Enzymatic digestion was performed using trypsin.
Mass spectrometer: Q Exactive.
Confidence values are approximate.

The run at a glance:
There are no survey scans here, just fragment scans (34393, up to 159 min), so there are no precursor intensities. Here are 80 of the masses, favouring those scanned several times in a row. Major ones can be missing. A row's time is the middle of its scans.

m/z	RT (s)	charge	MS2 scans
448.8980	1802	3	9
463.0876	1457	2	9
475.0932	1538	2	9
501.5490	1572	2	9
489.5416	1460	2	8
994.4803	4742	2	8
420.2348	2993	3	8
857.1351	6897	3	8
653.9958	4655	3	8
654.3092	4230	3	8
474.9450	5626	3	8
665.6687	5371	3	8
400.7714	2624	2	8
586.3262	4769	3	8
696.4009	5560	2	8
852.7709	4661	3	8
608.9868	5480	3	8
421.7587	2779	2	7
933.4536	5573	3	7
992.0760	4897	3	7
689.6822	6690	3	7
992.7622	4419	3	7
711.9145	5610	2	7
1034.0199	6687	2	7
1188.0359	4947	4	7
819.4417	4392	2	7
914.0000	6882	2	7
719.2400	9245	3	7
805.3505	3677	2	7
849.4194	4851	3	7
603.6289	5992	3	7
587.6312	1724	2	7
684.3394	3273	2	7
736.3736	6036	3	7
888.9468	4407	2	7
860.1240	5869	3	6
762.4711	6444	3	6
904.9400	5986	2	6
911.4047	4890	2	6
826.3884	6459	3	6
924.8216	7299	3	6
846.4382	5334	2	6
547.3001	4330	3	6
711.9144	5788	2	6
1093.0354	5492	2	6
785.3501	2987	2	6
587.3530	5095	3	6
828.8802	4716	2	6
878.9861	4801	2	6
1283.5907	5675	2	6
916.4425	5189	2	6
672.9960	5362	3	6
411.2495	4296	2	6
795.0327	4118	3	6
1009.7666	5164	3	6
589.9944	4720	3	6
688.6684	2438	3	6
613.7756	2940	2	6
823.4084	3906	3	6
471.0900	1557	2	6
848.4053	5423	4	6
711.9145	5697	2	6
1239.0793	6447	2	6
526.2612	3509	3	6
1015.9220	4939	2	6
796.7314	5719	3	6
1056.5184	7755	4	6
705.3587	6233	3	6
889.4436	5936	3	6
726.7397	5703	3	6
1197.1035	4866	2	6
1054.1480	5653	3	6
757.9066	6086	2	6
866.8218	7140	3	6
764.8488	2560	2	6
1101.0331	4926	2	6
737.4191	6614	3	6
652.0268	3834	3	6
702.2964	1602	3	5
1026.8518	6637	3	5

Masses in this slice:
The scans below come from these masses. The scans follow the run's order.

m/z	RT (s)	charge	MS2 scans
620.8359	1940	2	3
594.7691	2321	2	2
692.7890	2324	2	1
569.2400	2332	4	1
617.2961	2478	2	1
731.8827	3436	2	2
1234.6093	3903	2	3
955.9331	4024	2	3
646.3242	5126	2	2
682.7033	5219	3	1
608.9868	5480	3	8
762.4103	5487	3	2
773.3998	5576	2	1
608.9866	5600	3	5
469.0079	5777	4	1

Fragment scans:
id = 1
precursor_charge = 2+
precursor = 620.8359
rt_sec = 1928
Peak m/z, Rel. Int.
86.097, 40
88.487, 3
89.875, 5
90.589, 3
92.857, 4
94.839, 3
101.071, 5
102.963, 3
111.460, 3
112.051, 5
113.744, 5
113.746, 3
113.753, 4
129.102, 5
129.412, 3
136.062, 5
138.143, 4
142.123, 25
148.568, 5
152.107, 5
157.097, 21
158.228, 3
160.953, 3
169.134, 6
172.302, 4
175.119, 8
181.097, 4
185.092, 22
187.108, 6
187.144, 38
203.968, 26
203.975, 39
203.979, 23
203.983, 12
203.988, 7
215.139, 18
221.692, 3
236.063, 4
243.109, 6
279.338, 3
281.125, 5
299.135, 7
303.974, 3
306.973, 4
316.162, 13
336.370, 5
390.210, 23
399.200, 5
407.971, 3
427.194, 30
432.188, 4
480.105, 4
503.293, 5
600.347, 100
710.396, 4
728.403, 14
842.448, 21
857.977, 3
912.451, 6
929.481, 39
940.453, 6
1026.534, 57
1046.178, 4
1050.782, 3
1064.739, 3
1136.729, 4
Ion assignments:
y5	600.347
y9	1026.534
imm L/I	86.097
y8	929.481
a2	187.144
PSNQ internal	427.194
y3	390.210
PS internal	185.092
y7	842.448
PS-CO internal	157.097
b2	215.139
y6	728.403
y1	175.119
PSN internal	299.135
y8-NH3	912.451
NQ internal	243.109
PSN-H2O internal	281.125
y4	503.293
imm Q	101.071
y6-H2O	710.396
Top hit: LTPSNQPISQR
Match confidence: high, 99%
Other contenders: none close

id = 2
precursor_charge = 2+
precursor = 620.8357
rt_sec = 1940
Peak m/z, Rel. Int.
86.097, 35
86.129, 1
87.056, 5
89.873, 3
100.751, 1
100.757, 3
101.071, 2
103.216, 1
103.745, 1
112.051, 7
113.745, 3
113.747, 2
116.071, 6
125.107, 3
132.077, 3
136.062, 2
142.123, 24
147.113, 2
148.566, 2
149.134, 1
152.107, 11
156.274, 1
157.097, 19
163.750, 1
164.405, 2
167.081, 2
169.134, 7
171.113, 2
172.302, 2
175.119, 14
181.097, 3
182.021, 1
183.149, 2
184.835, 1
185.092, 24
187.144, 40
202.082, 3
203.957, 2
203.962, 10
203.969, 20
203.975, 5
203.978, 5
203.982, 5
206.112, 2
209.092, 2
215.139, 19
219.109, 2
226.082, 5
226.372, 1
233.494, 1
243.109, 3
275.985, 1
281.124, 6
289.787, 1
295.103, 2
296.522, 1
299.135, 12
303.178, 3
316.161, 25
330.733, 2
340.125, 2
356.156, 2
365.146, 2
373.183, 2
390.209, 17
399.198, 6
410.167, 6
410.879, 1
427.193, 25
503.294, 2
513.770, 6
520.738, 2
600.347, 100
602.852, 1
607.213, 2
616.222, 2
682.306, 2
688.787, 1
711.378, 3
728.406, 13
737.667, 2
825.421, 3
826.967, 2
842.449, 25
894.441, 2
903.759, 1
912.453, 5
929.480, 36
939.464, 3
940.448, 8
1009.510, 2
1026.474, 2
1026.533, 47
Same precursor as scan 1 and at about the same time. Recurring here: that scan's y1, y3, y4, y5, y6, y7, y8 and y9.
Ion assignments:
y5	600.347
y9	1026.533
a2	187.144
y8	929.480
imm L/I	86.097
PSNQ internal	427.193
y7	842.449
PS internal	185.092
PS-CO internal	157.097
b2	215.139
y3	390.209
y1	175.119
y6	728.406
PSN internal	299.135
y9^2	513.770
PSN-H2O internal	281.124
y8-NH3	912.453
imm N	87.056
NQ internal	243.109
y7-NH3	825.421
y6-NH3	711.378
SN internal	202.082
y2	303.178
y3-NH3	373.183
y4	503.294
y9-NH3	1009.510
PS-H2O internal	167.081
imm Q	101.071
Top hit: LTPSNQPISQR
Match confidence: high, 99%
Other contenders: none close

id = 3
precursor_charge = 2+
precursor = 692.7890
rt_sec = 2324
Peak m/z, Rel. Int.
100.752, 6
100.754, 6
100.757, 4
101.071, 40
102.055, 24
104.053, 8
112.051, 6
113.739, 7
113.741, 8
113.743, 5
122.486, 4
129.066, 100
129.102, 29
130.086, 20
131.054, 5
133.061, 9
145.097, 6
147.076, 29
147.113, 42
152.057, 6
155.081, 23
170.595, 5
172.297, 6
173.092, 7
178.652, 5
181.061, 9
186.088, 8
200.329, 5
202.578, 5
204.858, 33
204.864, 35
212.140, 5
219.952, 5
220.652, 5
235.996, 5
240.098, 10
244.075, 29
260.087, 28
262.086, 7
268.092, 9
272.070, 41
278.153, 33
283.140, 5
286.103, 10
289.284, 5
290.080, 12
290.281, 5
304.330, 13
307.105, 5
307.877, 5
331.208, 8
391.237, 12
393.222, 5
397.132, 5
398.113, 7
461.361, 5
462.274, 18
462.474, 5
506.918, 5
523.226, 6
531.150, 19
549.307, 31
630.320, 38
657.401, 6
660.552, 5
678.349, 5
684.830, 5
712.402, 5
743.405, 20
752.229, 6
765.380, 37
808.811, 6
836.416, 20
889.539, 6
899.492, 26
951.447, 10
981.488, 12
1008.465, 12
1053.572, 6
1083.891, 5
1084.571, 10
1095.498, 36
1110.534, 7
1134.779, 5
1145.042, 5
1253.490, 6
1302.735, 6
Ion assignments:
y1	147.113
b2-H2O	272.070
y7	765.380
y11	1095.498
y2	278.153
y5	549.307
y1-H2O	129.102
SGD internal	260.087
a1	102.055
y1-NH3	130.086
y8	836.416
b5-H2O	531.150
y4	462.274
y10	1008.465
y3	391.237
b2	290.080
y9	951.447
imm M	104.053
a2	262.086
y6	678.349
Top hit: EC[Carbamidomethyl]SGDASESALMK
Match confidence: high, 99%
Other contenders: none close

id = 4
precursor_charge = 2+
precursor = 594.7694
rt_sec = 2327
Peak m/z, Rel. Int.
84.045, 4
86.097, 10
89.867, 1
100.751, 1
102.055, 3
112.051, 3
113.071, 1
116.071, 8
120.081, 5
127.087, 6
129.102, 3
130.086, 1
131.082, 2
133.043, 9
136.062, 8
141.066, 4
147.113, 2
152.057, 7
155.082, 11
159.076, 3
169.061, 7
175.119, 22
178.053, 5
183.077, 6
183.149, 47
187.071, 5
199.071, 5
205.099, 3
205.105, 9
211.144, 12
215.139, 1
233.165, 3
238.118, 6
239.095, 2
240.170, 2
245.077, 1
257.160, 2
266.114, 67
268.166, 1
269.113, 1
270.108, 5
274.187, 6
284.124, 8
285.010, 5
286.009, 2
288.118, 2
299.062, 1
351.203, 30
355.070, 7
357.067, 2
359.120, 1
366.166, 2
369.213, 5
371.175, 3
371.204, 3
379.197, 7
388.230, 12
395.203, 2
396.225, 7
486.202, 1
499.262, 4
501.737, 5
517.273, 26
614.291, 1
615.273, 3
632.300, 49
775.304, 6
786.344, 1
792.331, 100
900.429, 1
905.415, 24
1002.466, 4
Ion assignments:
y6	792.331
b3-H2O	266.114
y5	632.300
PL-CO internal	183.149
y4	517.273
y7	905.415
y1	175.119
PL internal	211.144
y3	388.230
GP internal	155.082
imm L/I	86.097
imm C(cam)	133.043
b3	284.124
b4-H2O	379.197
b2-H2O	169.061
GP-CO internal	127.087
y6-NH3	775.304
y2	274.187
y8^2	501.737
b2	187.071
y4-H2O	499.262
y8	1002.466
imm E-H2O	84.045
a2	159.076
y3-NH3	371.204
a1	102.055
PLC[Carbamidomethyl] internal	371.175
y5-NH3	615.273
y2-NH3	257.160
PLC[Carbamidomethyl]D internal	486.202
y5-H2O	614.291
DEN internal	359.120
DE internal	245.077
GPL internal	268.166
Top hit: EGPLC[Carbamidomethyl]DENVR
Match confidence: high, 99%
Other contenders: none close

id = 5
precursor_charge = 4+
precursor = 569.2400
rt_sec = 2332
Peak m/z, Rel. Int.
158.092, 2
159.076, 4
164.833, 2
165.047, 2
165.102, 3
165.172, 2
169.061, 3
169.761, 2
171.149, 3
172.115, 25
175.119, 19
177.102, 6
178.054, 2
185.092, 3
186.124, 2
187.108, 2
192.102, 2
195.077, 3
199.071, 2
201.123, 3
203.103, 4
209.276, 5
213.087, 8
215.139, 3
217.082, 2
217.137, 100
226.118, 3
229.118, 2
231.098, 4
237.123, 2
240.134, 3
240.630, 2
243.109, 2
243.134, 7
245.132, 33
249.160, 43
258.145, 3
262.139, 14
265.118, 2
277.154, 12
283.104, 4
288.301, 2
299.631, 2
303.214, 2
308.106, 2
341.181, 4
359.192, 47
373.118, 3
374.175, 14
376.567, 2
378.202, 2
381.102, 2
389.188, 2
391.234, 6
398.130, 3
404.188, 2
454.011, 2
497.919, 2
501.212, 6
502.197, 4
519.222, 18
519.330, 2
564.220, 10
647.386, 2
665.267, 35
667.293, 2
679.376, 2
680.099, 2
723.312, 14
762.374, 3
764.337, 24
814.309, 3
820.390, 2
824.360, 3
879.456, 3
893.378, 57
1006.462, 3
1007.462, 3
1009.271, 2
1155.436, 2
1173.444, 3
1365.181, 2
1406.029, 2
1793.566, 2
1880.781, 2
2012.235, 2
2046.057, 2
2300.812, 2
Ion assignments:
y3	359.192
a2	249.160
y4	519.222
y2	262.139
y6	723.312
b2	277.154
y4-H2O	501.212
y4-NH3	502.197
y3-H2O	341.181
y7	824.360
C[Carbamidomethyl]PD internal	373.118
b3	378.202
Top hit: LYTEGKHEC[Carbamidomethyl]DSETGFC[Carbamidomethyl]PDK with an M+1 precursor
Match confidence: fairly high, 90%
Other contenders: none close

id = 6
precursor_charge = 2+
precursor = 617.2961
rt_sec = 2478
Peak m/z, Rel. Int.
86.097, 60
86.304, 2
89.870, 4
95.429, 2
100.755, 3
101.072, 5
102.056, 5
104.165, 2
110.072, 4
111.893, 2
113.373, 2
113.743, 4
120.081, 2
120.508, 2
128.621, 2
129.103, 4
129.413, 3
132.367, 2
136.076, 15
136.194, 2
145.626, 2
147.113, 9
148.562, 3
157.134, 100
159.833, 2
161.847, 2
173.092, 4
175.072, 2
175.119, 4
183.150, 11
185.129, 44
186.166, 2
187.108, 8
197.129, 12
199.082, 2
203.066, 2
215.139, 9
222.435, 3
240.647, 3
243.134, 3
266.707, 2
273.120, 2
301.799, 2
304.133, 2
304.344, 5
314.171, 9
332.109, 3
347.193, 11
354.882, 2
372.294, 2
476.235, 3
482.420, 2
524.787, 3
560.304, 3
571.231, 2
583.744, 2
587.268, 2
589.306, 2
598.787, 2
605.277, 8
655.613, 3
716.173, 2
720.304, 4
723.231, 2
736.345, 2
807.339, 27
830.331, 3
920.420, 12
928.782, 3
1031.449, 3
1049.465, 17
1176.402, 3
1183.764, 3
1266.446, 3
Ion assignments:
a2	157.134
imm L/I	86.097
b2	185.129
y7	807.339
y9	1049.465
y8	920.420
y3	347.193
b3	314.171
y1	147.113
IE-CO internal	215.139
y5	605.277
imm E	102.056
y6	720.304
y1-H2O	129.103
IE internal	243.134
SDE internal	332.109
y4	476.235
y9-H2O	1031.449
y5-H2O	587.268
SD internal	203.066
SD-CO internal	175.072
Top hit: AIEISDEEAEK
Match confidence: high, 99%
Other contenders: none close

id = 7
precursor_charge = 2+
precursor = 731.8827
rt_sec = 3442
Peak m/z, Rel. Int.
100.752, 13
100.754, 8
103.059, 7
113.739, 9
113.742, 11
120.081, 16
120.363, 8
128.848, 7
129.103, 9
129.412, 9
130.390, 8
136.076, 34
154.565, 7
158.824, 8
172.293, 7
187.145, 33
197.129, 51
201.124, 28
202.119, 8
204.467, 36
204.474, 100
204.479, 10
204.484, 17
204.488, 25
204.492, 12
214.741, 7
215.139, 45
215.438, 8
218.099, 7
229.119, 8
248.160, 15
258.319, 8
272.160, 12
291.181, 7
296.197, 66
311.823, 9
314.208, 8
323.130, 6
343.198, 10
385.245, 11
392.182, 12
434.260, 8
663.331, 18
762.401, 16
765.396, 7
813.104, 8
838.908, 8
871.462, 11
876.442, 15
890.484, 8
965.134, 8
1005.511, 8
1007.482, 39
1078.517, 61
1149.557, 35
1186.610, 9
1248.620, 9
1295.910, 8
Ion assignments:
b3-H2O	296.197
y10	1078.517
b2-H2O	197.129
b2	215.139
y9	1007.482
y11	1149.557
a2	187.145
TV internal	201.124
y6	663.331
y7	762.401
y2	248.160
y8	876.442
TVA internal	272.160
b4	385.245
TVAA internal	343.198
y1-H2O	129.103
y12	1248.620
b3	314.208
y4	434.260
Top hit: LTVAAMNVNDSVTK
Match confidence: high, 99%
Other contenders: none close

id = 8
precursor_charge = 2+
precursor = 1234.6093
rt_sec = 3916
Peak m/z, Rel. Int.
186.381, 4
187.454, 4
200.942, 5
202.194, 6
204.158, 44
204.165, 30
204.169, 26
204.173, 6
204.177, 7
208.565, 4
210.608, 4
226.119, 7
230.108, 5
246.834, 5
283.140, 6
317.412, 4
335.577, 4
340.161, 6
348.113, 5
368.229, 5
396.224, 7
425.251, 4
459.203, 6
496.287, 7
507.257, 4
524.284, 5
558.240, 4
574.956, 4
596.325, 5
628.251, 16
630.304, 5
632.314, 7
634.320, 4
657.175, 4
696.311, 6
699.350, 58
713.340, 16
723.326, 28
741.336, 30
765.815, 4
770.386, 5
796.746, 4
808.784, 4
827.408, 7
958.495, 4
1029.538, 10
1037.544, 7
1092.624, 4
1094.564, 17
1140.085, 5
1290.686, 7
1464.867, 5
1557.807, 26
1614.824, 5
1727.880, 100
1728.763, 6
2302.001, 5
Ion assignments:
y19	1727.880
y7	699.350
b8	741.336
b8-H2O	723.326
y17	1557.807
y12	1094.564
b7	628.251
a8	713.340
y11	1037.544
y14	1290.686
PQ internal	226.119
PQGI internal	396.224
y9	827.408
GPQG internal	340.161
GPQ internal	283.140
y18	1614.824
y8	770.386
Top hit: GC[Carbamidomethyl]AGPQGIP[Oxidation]GPP[Oxidation]GPVGPLGAPGPM[Oxidation]GPK
Match confidence: very low, 20%
Other contenders: GC[Carbamidomethyl]AGPQGIP[Oxidation]GPP[Oxidation]GPVGPLGAP[Oxidation]GPMGPK (very low, 15%)
Positional isomers that this scan does not fully resolve.

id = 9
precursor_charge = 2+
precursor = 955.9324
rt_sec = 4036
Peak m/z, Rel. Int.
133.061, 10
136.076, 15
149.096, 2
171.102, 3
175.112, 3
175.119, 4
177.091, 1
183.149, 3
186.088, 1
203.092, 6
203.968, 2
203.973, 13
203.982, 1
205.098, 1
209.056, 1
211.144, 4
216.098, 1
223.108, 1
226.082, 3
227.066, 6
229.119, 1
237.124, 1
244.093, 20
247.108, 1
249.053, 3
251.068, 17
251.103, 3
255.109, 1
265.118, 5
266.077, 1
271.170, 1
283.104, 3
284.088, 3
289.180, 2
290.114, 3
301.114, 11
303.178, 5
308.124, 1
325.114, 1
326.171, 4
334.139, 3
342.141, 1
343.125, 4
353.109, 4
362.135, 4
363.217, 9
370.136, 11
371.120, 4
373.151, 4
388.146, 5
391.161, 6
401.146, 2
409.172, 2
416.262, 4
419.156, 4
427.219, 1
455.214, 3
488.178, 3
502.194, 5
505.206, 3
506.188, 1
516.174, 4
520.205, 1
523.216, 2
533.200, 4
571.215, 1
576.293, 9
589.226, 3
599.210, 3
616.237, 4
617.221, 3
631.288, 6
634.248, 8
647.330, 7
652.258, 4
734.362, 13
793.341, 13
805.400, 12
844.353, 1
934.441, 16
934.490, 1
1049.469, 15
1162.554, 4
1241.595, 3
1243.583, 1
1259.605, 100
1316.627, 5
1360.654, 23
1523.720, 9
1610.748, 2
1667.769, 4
Ion assignments:
y11	1259.605
y12	1360.654
b2	244.093
y8	934.441
imm Y	136.076
y9	1049.469
y6	734.362
y7	805.400
b4-H2O	370.136
b3	301.114
y13	1523.720
y4	576.293
b6-H2O	634.248
y5	647.330
b2-NH3	227.066
b4	388.146
y2	303.178
YT internal	265.118
b5-H2O	533.200
y1	175.119
b6	652.258
y3	416.262
PLD internal	326.171
y10	1162.554
y15	1667.769
b4-NH3	371.120
PL internal	211.144
PL-CO internal	183.149
y11-H2O	1241.595
GSY-H2O internal	290.114
b2-H2O	226.082
b3-NH3	284.088
SY internal	251.103
b3-H2O	283.104
PLDE internal	455.214
GSYT internal	409.172
y14	1610.748
SY-CO internal	223.108
YT-H2O internal	247.108
YT-CO internal	237.124
QG internal	186.088
a2	216.098
GSY internal	308.124
TPLD internal	427.219
LD internal	229.119
Top hit: DQGSYTPLDEASAC[Carbamidomethyl]LQR
Match confidence: high, 99%
Other contenders: none close

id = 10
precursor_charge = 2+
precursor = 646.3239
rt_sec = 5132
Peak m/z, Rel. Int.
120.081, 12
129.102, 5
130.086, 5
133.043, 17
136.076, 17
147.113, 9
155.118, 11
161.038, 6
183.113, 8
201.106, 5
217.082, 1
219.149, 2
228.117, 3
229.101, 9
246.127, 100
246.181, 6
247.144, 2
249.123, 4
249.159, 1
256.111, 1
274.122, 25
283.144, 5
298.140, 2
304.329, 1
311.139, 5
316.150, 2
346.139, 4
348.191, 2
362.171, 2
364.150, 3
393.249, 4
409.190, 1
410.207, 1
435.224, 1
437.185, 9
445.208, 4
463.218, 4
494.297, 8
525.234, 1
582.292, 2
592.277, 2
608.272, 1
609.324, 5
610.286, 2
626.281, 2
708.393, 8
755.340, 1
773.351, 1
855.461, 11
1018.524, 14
Ion assignments:
a2	246.127
b2	274.122
imm Y	136.076
a1	133.043
y8	1018.524
imm F	120.081
y7	855.461
b3	437.185
y1	147.113
y6	708.393
y4	494.297
y2	246.181
y5	609.324
YF internal	311.139
y1-H2O	129.102
y1-NH3	130.086
YF-CO internal	283.144
DTF-H2O internal	346.139
y3	393.249
FVDT internal	463.218
TF internal	249.123
DTF internal	364.150
FV internal	247.144
FV-CO internal	219.149
TFV internal	348.191
FVD internal	362.171
VDT-H2O internal	298.140
VDT internal	316.150
DT internal	217.082
b2-H2O	256.111
YFVD internal	525.234
YFV internal	410.207
a3	409.190
Top hit: C[Carbamidomethyl]LYFVDTFVK
Match confidence: high, 99%
Other contenders: none close

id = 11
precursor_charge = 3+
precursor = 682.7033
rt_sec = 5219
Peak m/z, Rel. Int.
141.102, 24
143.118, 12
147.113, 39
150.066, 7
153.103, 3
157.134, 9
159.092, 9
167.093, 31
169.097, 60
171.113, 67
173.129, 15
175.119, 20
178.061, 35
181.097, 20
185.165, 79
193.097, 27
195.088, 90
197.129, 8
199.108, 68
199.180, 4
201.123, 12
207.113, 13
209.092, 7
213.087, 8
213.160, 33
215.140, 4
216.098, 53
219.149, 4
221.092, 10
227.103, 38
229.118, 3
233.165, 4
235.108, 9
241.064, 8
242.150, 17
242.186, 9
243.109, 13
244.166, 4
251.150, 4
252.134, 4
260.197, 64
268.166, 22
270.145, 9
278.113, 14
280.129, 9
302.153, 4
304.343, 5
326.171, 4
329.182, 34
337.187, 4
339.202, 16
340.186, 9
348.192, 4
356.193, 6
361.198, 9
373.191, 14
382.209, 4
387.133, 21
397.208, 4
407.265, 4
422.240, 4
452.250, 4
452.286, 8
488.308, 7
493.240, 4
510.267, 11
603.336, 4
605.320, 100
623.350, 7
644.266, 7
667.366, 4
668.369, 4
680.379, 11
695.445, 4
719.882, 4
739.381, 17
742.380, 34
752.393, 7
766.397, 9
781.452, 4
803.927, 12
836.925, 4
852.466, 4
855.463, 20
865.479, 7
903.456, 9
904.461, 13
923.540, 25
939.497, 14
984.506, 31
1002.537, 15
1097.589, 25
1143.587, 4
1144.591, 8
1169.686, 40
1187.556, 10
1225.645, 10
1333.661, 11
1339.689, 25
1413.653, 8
Ion assignments:
y4	605.320
y5	742.380
y7	984.506
y8	1097.589
y10	1339.689
y6	855.463
y1	175.119
b3	242.150
b4	339.202
y13^2	803.927
y9	1225.645
imm W	159.092
y2	361.198
b5-H2O	422.240
y11^2	719.882
Top hit: AGLPTPAVNQIELHPFWR
Match confidence: high, 99%
Other contenders: none close

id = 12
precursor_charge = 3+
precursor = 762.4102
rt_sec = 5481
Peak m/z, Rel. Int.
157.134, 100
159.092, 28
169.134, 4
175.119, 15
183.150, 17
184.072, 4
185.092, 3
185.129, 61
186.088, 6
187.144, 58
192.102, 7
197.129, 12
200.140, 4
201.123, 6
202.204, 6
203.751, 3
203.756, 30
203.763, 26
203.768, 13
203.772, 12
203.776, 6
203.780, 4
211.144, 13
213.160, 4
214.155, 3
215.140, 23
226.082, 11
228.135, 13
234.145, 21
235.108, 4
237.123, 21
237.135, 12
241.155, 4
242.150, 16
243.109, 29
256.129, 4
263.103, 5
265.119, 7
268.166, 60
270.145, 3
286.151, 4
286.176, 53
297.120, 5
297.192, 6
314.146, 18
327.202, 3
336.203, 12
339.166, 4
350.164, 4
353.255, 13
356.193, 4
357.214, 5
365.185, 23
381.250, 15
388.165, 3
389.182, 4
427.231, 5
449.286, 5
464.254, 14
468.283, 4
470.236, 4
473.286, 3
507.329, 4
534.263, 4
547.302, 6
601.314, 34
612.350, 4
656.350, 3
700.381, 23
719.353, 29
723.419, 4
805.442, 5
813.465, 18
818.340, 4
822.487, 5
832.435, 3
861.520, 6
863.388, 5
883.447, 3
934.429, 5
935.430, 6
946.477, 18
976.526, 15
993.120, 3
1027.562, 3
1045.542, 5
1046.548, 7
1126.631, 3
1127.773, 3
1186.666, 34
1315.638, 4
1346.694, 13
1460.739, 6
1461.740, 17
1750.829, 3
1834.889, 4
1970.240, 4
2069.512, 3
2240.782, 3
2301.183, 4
Ion assignments:
a2	157.134
b2	185.129
b3-H2O	268.166
IT-CO internal	187.144
b3	286.176
y10	1186.666
y5	601.314
NQ internal	243.109
y6	700.381
IT internal	215.140
y3	365.185
y2	234.145
y7	813.465
ANQ internal	314.146
PL-CO internal	183.150
QL internal	242.150
b4-H2O	381.250
y8	976.526
y4	464.254
y11	1346.694
PL internal	211.144
LN internal	228.135
IT-H2O internal	197.129
VH internal	237.135
VHV internal	336.203
y12	1460.739
AN internal	186.088
IANQ internal	427.231
IVHV internal	449.286
PLYIVH internal	723.419
NQL internal	356.193
NQLN internal	470.236
LN-CO internal	200.140
IV internal	213.160
LNC[Carbamidomethyl] internal	388.165
QL-CO internal	214.155
Top hit: AITIANQLNC[Carbamidomethyl]PLYIVHVMSK
Match confidence: high, 99%
Other contenders: none close

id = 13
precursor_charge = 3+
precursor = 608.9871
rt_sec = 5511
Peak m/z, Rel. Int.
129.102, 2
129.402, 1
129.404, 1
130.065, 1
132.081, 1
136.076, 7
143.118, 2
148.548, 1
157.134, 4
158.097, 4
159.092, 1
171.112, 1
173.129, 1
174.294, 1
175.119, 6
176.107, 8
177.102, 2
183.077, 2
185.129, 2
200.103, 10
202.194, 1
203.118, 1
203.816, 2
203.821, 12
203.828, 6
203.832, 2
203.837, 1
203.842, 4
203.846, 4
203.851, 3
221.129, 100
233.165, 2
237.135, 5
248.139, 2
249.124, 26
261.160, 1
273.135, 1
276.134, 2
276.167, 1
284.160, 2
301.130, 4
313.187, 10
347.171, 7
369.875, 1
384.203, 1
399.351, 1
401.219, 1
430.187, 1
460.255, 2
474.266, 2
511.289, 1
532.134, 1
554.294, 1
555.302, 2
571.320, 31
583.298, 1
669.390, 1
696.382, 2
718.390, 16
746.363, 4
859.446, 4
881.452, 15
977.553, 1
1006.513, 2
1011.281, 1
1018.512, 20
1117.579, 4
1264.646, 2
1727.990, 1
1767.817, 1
Ion assignments:
a2	221.129
y5	571.320
b2	249.124
y8	1018.512
y6	718.390
y7	881.452
LAQ internal	313.187
AQ internal	200.103
imm Y	136.076
AQF internal	347.171
y1	175.119
VH internal	237.135
HY internal	301.130
y9	1117.579
LA-CO internal	157.134
LA internal	185.129
QF-CO internal	248.139
y4	474.266
FL-CO internal	233.165
QF internal	276.134
FLAQ internal	460.255
y10	1264.646
y2	276.167
HY-CO internal	273.135
FVH internal	384.203
FL internal	261.160
Top hit: TFLAQFVHYFPPTTR
Match confidence: high, 99%
Other contenders: none close

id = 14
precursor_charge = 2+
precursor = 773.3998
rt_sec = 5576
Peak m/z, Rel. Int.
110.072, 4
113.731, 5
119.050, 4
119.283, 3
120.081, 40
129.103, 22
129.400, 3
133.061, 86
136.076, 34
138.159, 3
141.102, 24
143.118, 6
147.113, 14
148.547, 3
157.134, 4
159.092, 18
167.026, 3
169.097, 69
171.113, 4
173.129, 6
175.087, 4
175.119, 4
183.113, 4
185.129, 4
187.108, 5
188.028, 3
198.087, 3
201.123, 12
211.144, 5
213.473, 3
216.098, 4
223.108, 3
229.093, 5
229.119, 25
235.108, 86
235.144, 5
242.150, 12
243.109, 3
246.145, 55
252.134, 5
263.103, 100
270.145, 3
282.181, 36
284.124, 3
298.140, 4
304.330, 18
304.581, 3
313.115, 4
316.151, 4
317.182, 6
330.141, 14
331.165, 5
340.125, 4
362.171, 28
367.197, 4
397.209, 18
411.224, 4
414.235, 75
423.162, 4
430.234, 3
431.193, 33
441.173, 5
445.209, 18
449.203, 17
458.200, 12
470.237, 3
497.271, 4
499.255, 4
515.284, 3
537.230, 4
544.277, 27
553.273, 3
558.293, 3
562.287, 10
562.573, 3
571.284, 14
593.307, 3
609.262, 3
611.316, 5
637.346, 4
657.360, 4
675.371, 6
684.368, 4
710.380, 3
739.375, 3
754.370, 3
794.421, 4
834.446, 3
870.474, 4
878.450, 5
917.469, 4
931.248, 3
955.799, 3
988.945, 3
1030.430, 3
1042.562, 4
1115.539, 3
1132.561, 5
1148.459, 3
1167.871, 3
Ion assignments:
b2	263.103
y1	133.061
a2	235.108
y4	414.235
PA internal	169.097
y2	246.145
imm F	120.081
PAL internal	282.181
b4-H2O	431.193
b3	362.171
b5-H2O	544.277
y2-NH3	229.119
PA-CO internal	141.102
y4-NH3	397.209
b4	449.203
NNT internal	330.141
SL internal	201.123
QNNT internal	458.200
LQ internal	242.150
b5	562.287
y3	317.182
b6	675.371
SL-CO internal	173.129
b10	1132.561
VS internal	187.108
TPA-H2O internal	252.134
NN internal	229.093
y6-H2O	611.316
b8	917.469
y5-H2O	497.271
AL internal	185.129
NT internal	216.098
SL-H2O internal	183.113
b6-H2O	657.360
AL-CO internal	157.134
TPA internal	270.145
y5	515.284
b10-NH3	1115.539
QN internal	243.109
LQNN internal	470.237
NT-H2O internal	198.087
Top hit: DFVSLLQNNTPALN
Match confidence: high, 99%
Other contenders: none close

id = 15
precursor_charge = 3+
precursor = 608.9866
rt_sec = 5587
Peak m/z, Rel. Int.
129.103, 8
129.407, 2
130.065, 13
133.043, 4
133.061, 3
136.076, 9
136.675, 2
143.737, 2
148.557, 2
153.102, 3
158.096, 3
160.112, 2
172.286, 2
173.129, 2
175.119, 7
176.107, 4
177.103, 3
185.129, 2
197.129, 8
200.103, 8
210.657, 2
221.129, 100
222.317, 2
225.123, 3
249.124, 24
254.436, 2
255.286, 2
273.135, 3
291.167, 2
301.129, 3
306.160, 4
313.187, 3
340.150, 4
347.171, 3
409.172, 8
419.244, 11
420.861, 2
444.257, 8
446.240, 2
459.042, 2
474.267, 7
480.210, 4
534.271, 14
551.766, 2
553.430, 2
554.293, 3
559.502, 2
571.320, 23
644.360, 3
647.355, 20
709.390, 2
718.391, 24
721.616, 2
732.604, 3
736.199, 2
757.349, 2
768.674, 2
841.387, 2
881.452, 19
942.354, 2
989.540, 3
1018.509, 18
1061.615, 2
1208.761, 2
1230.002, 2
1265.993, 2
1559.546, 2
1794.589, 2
The same precursor as scan 13. The peaks in common include that scan's b2, y1, y4, y5, y6, y7 and y8.
Ion assignments:
a2	221.129
y6	718.391
b2	249.124
y5	571.320
y7	881.452
y8	1018.509
imm Y	136.076
AQ internal	200.103
y1	175.119
y4	474.267
AQF internal	347.171
HY internal	301.129
LAQ internal	313.187
HY-CO internal	273.135
LA internal	185.129
AQFV internal	446.240
Top hit: TFLAQFVHYFPPTTR
Match confidence: high, 99%
Other contenders: none close

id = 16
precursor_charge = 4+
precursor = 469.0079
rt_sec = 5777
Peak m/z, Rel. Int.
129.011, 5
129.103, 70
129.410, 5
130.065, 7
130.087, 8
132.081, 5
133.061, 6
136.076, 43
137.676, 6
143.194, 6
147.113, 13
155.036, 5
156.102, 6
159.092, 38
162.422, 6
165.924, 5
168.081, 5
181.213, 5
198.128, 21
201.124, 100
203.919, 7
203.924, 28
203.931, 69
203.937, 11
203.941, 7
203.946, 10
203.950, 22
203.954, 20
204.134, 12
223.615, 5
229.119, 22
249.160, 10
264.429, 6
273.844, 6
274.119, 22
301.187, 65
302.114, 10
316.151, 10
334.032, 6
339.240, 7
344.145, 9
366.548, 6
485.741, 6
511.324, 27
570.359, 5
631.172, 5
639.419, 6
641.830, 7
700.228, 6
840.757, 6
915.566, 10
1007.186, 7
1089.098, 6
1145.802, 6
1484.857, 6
Ion assignments:
a2	201.124
y1-H2O	129.103
y3	301.187
imm Y	136.076
imm W	159.092
y5	511.324
DW-CO internal	274.119
b2	229.119
y1	147.113
y2	204.134
y8	915.566
a3	316.151
DW internal	302.114
b3	344.145
y1-NH3	130.087
LKP internal	339.240
y6	639.419
Top hit: DIDWLSDIYLKPLPGK
Match confidence: high, 99%
Other contenders: none close

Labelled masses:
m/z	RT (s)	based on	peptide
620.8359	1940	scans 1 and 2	LTPSNQPISQR
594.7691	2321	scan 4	EGPLC[Carbamidomethyl]DENVR
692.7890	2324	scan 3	EC[Carbamidomethyl]SGDASESALMK
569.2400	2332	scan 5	LYTEGKHEC[Carbamidomethyl]DSETGFC[Carbamidomethyl]PDK with an M+1 precursor
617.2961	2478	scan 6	AIEISDEEAEK
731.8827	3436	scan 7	LTVAAMNVNDSVTK
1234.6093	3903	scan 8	GC[Carbamidomethyl]AGPQGIP[Oxidation]GPP[Oxidation]GPVGPLGAPGPM[Oxidation]GPK (only a guess)
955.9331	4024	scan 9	DQGSYTPLDEASAC[Carbamidomethyl]LQR
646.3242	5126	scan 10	C[Carbamidomethyl]LYFVDTFVK
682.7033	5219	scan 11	AGLPTPAVNQIELHPFWR
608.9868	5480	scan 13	TFLAQFVHYFPPTTR
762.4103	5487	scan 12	AITIANQLNC[Carbamidomethyl]PLYIVHVMSK
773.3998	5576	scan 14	DFVSLLQNNTPALN
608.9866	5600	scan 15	TFLAQFVHYFPPTTR
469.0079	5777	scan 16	DIDWLSDIYLKPLPGK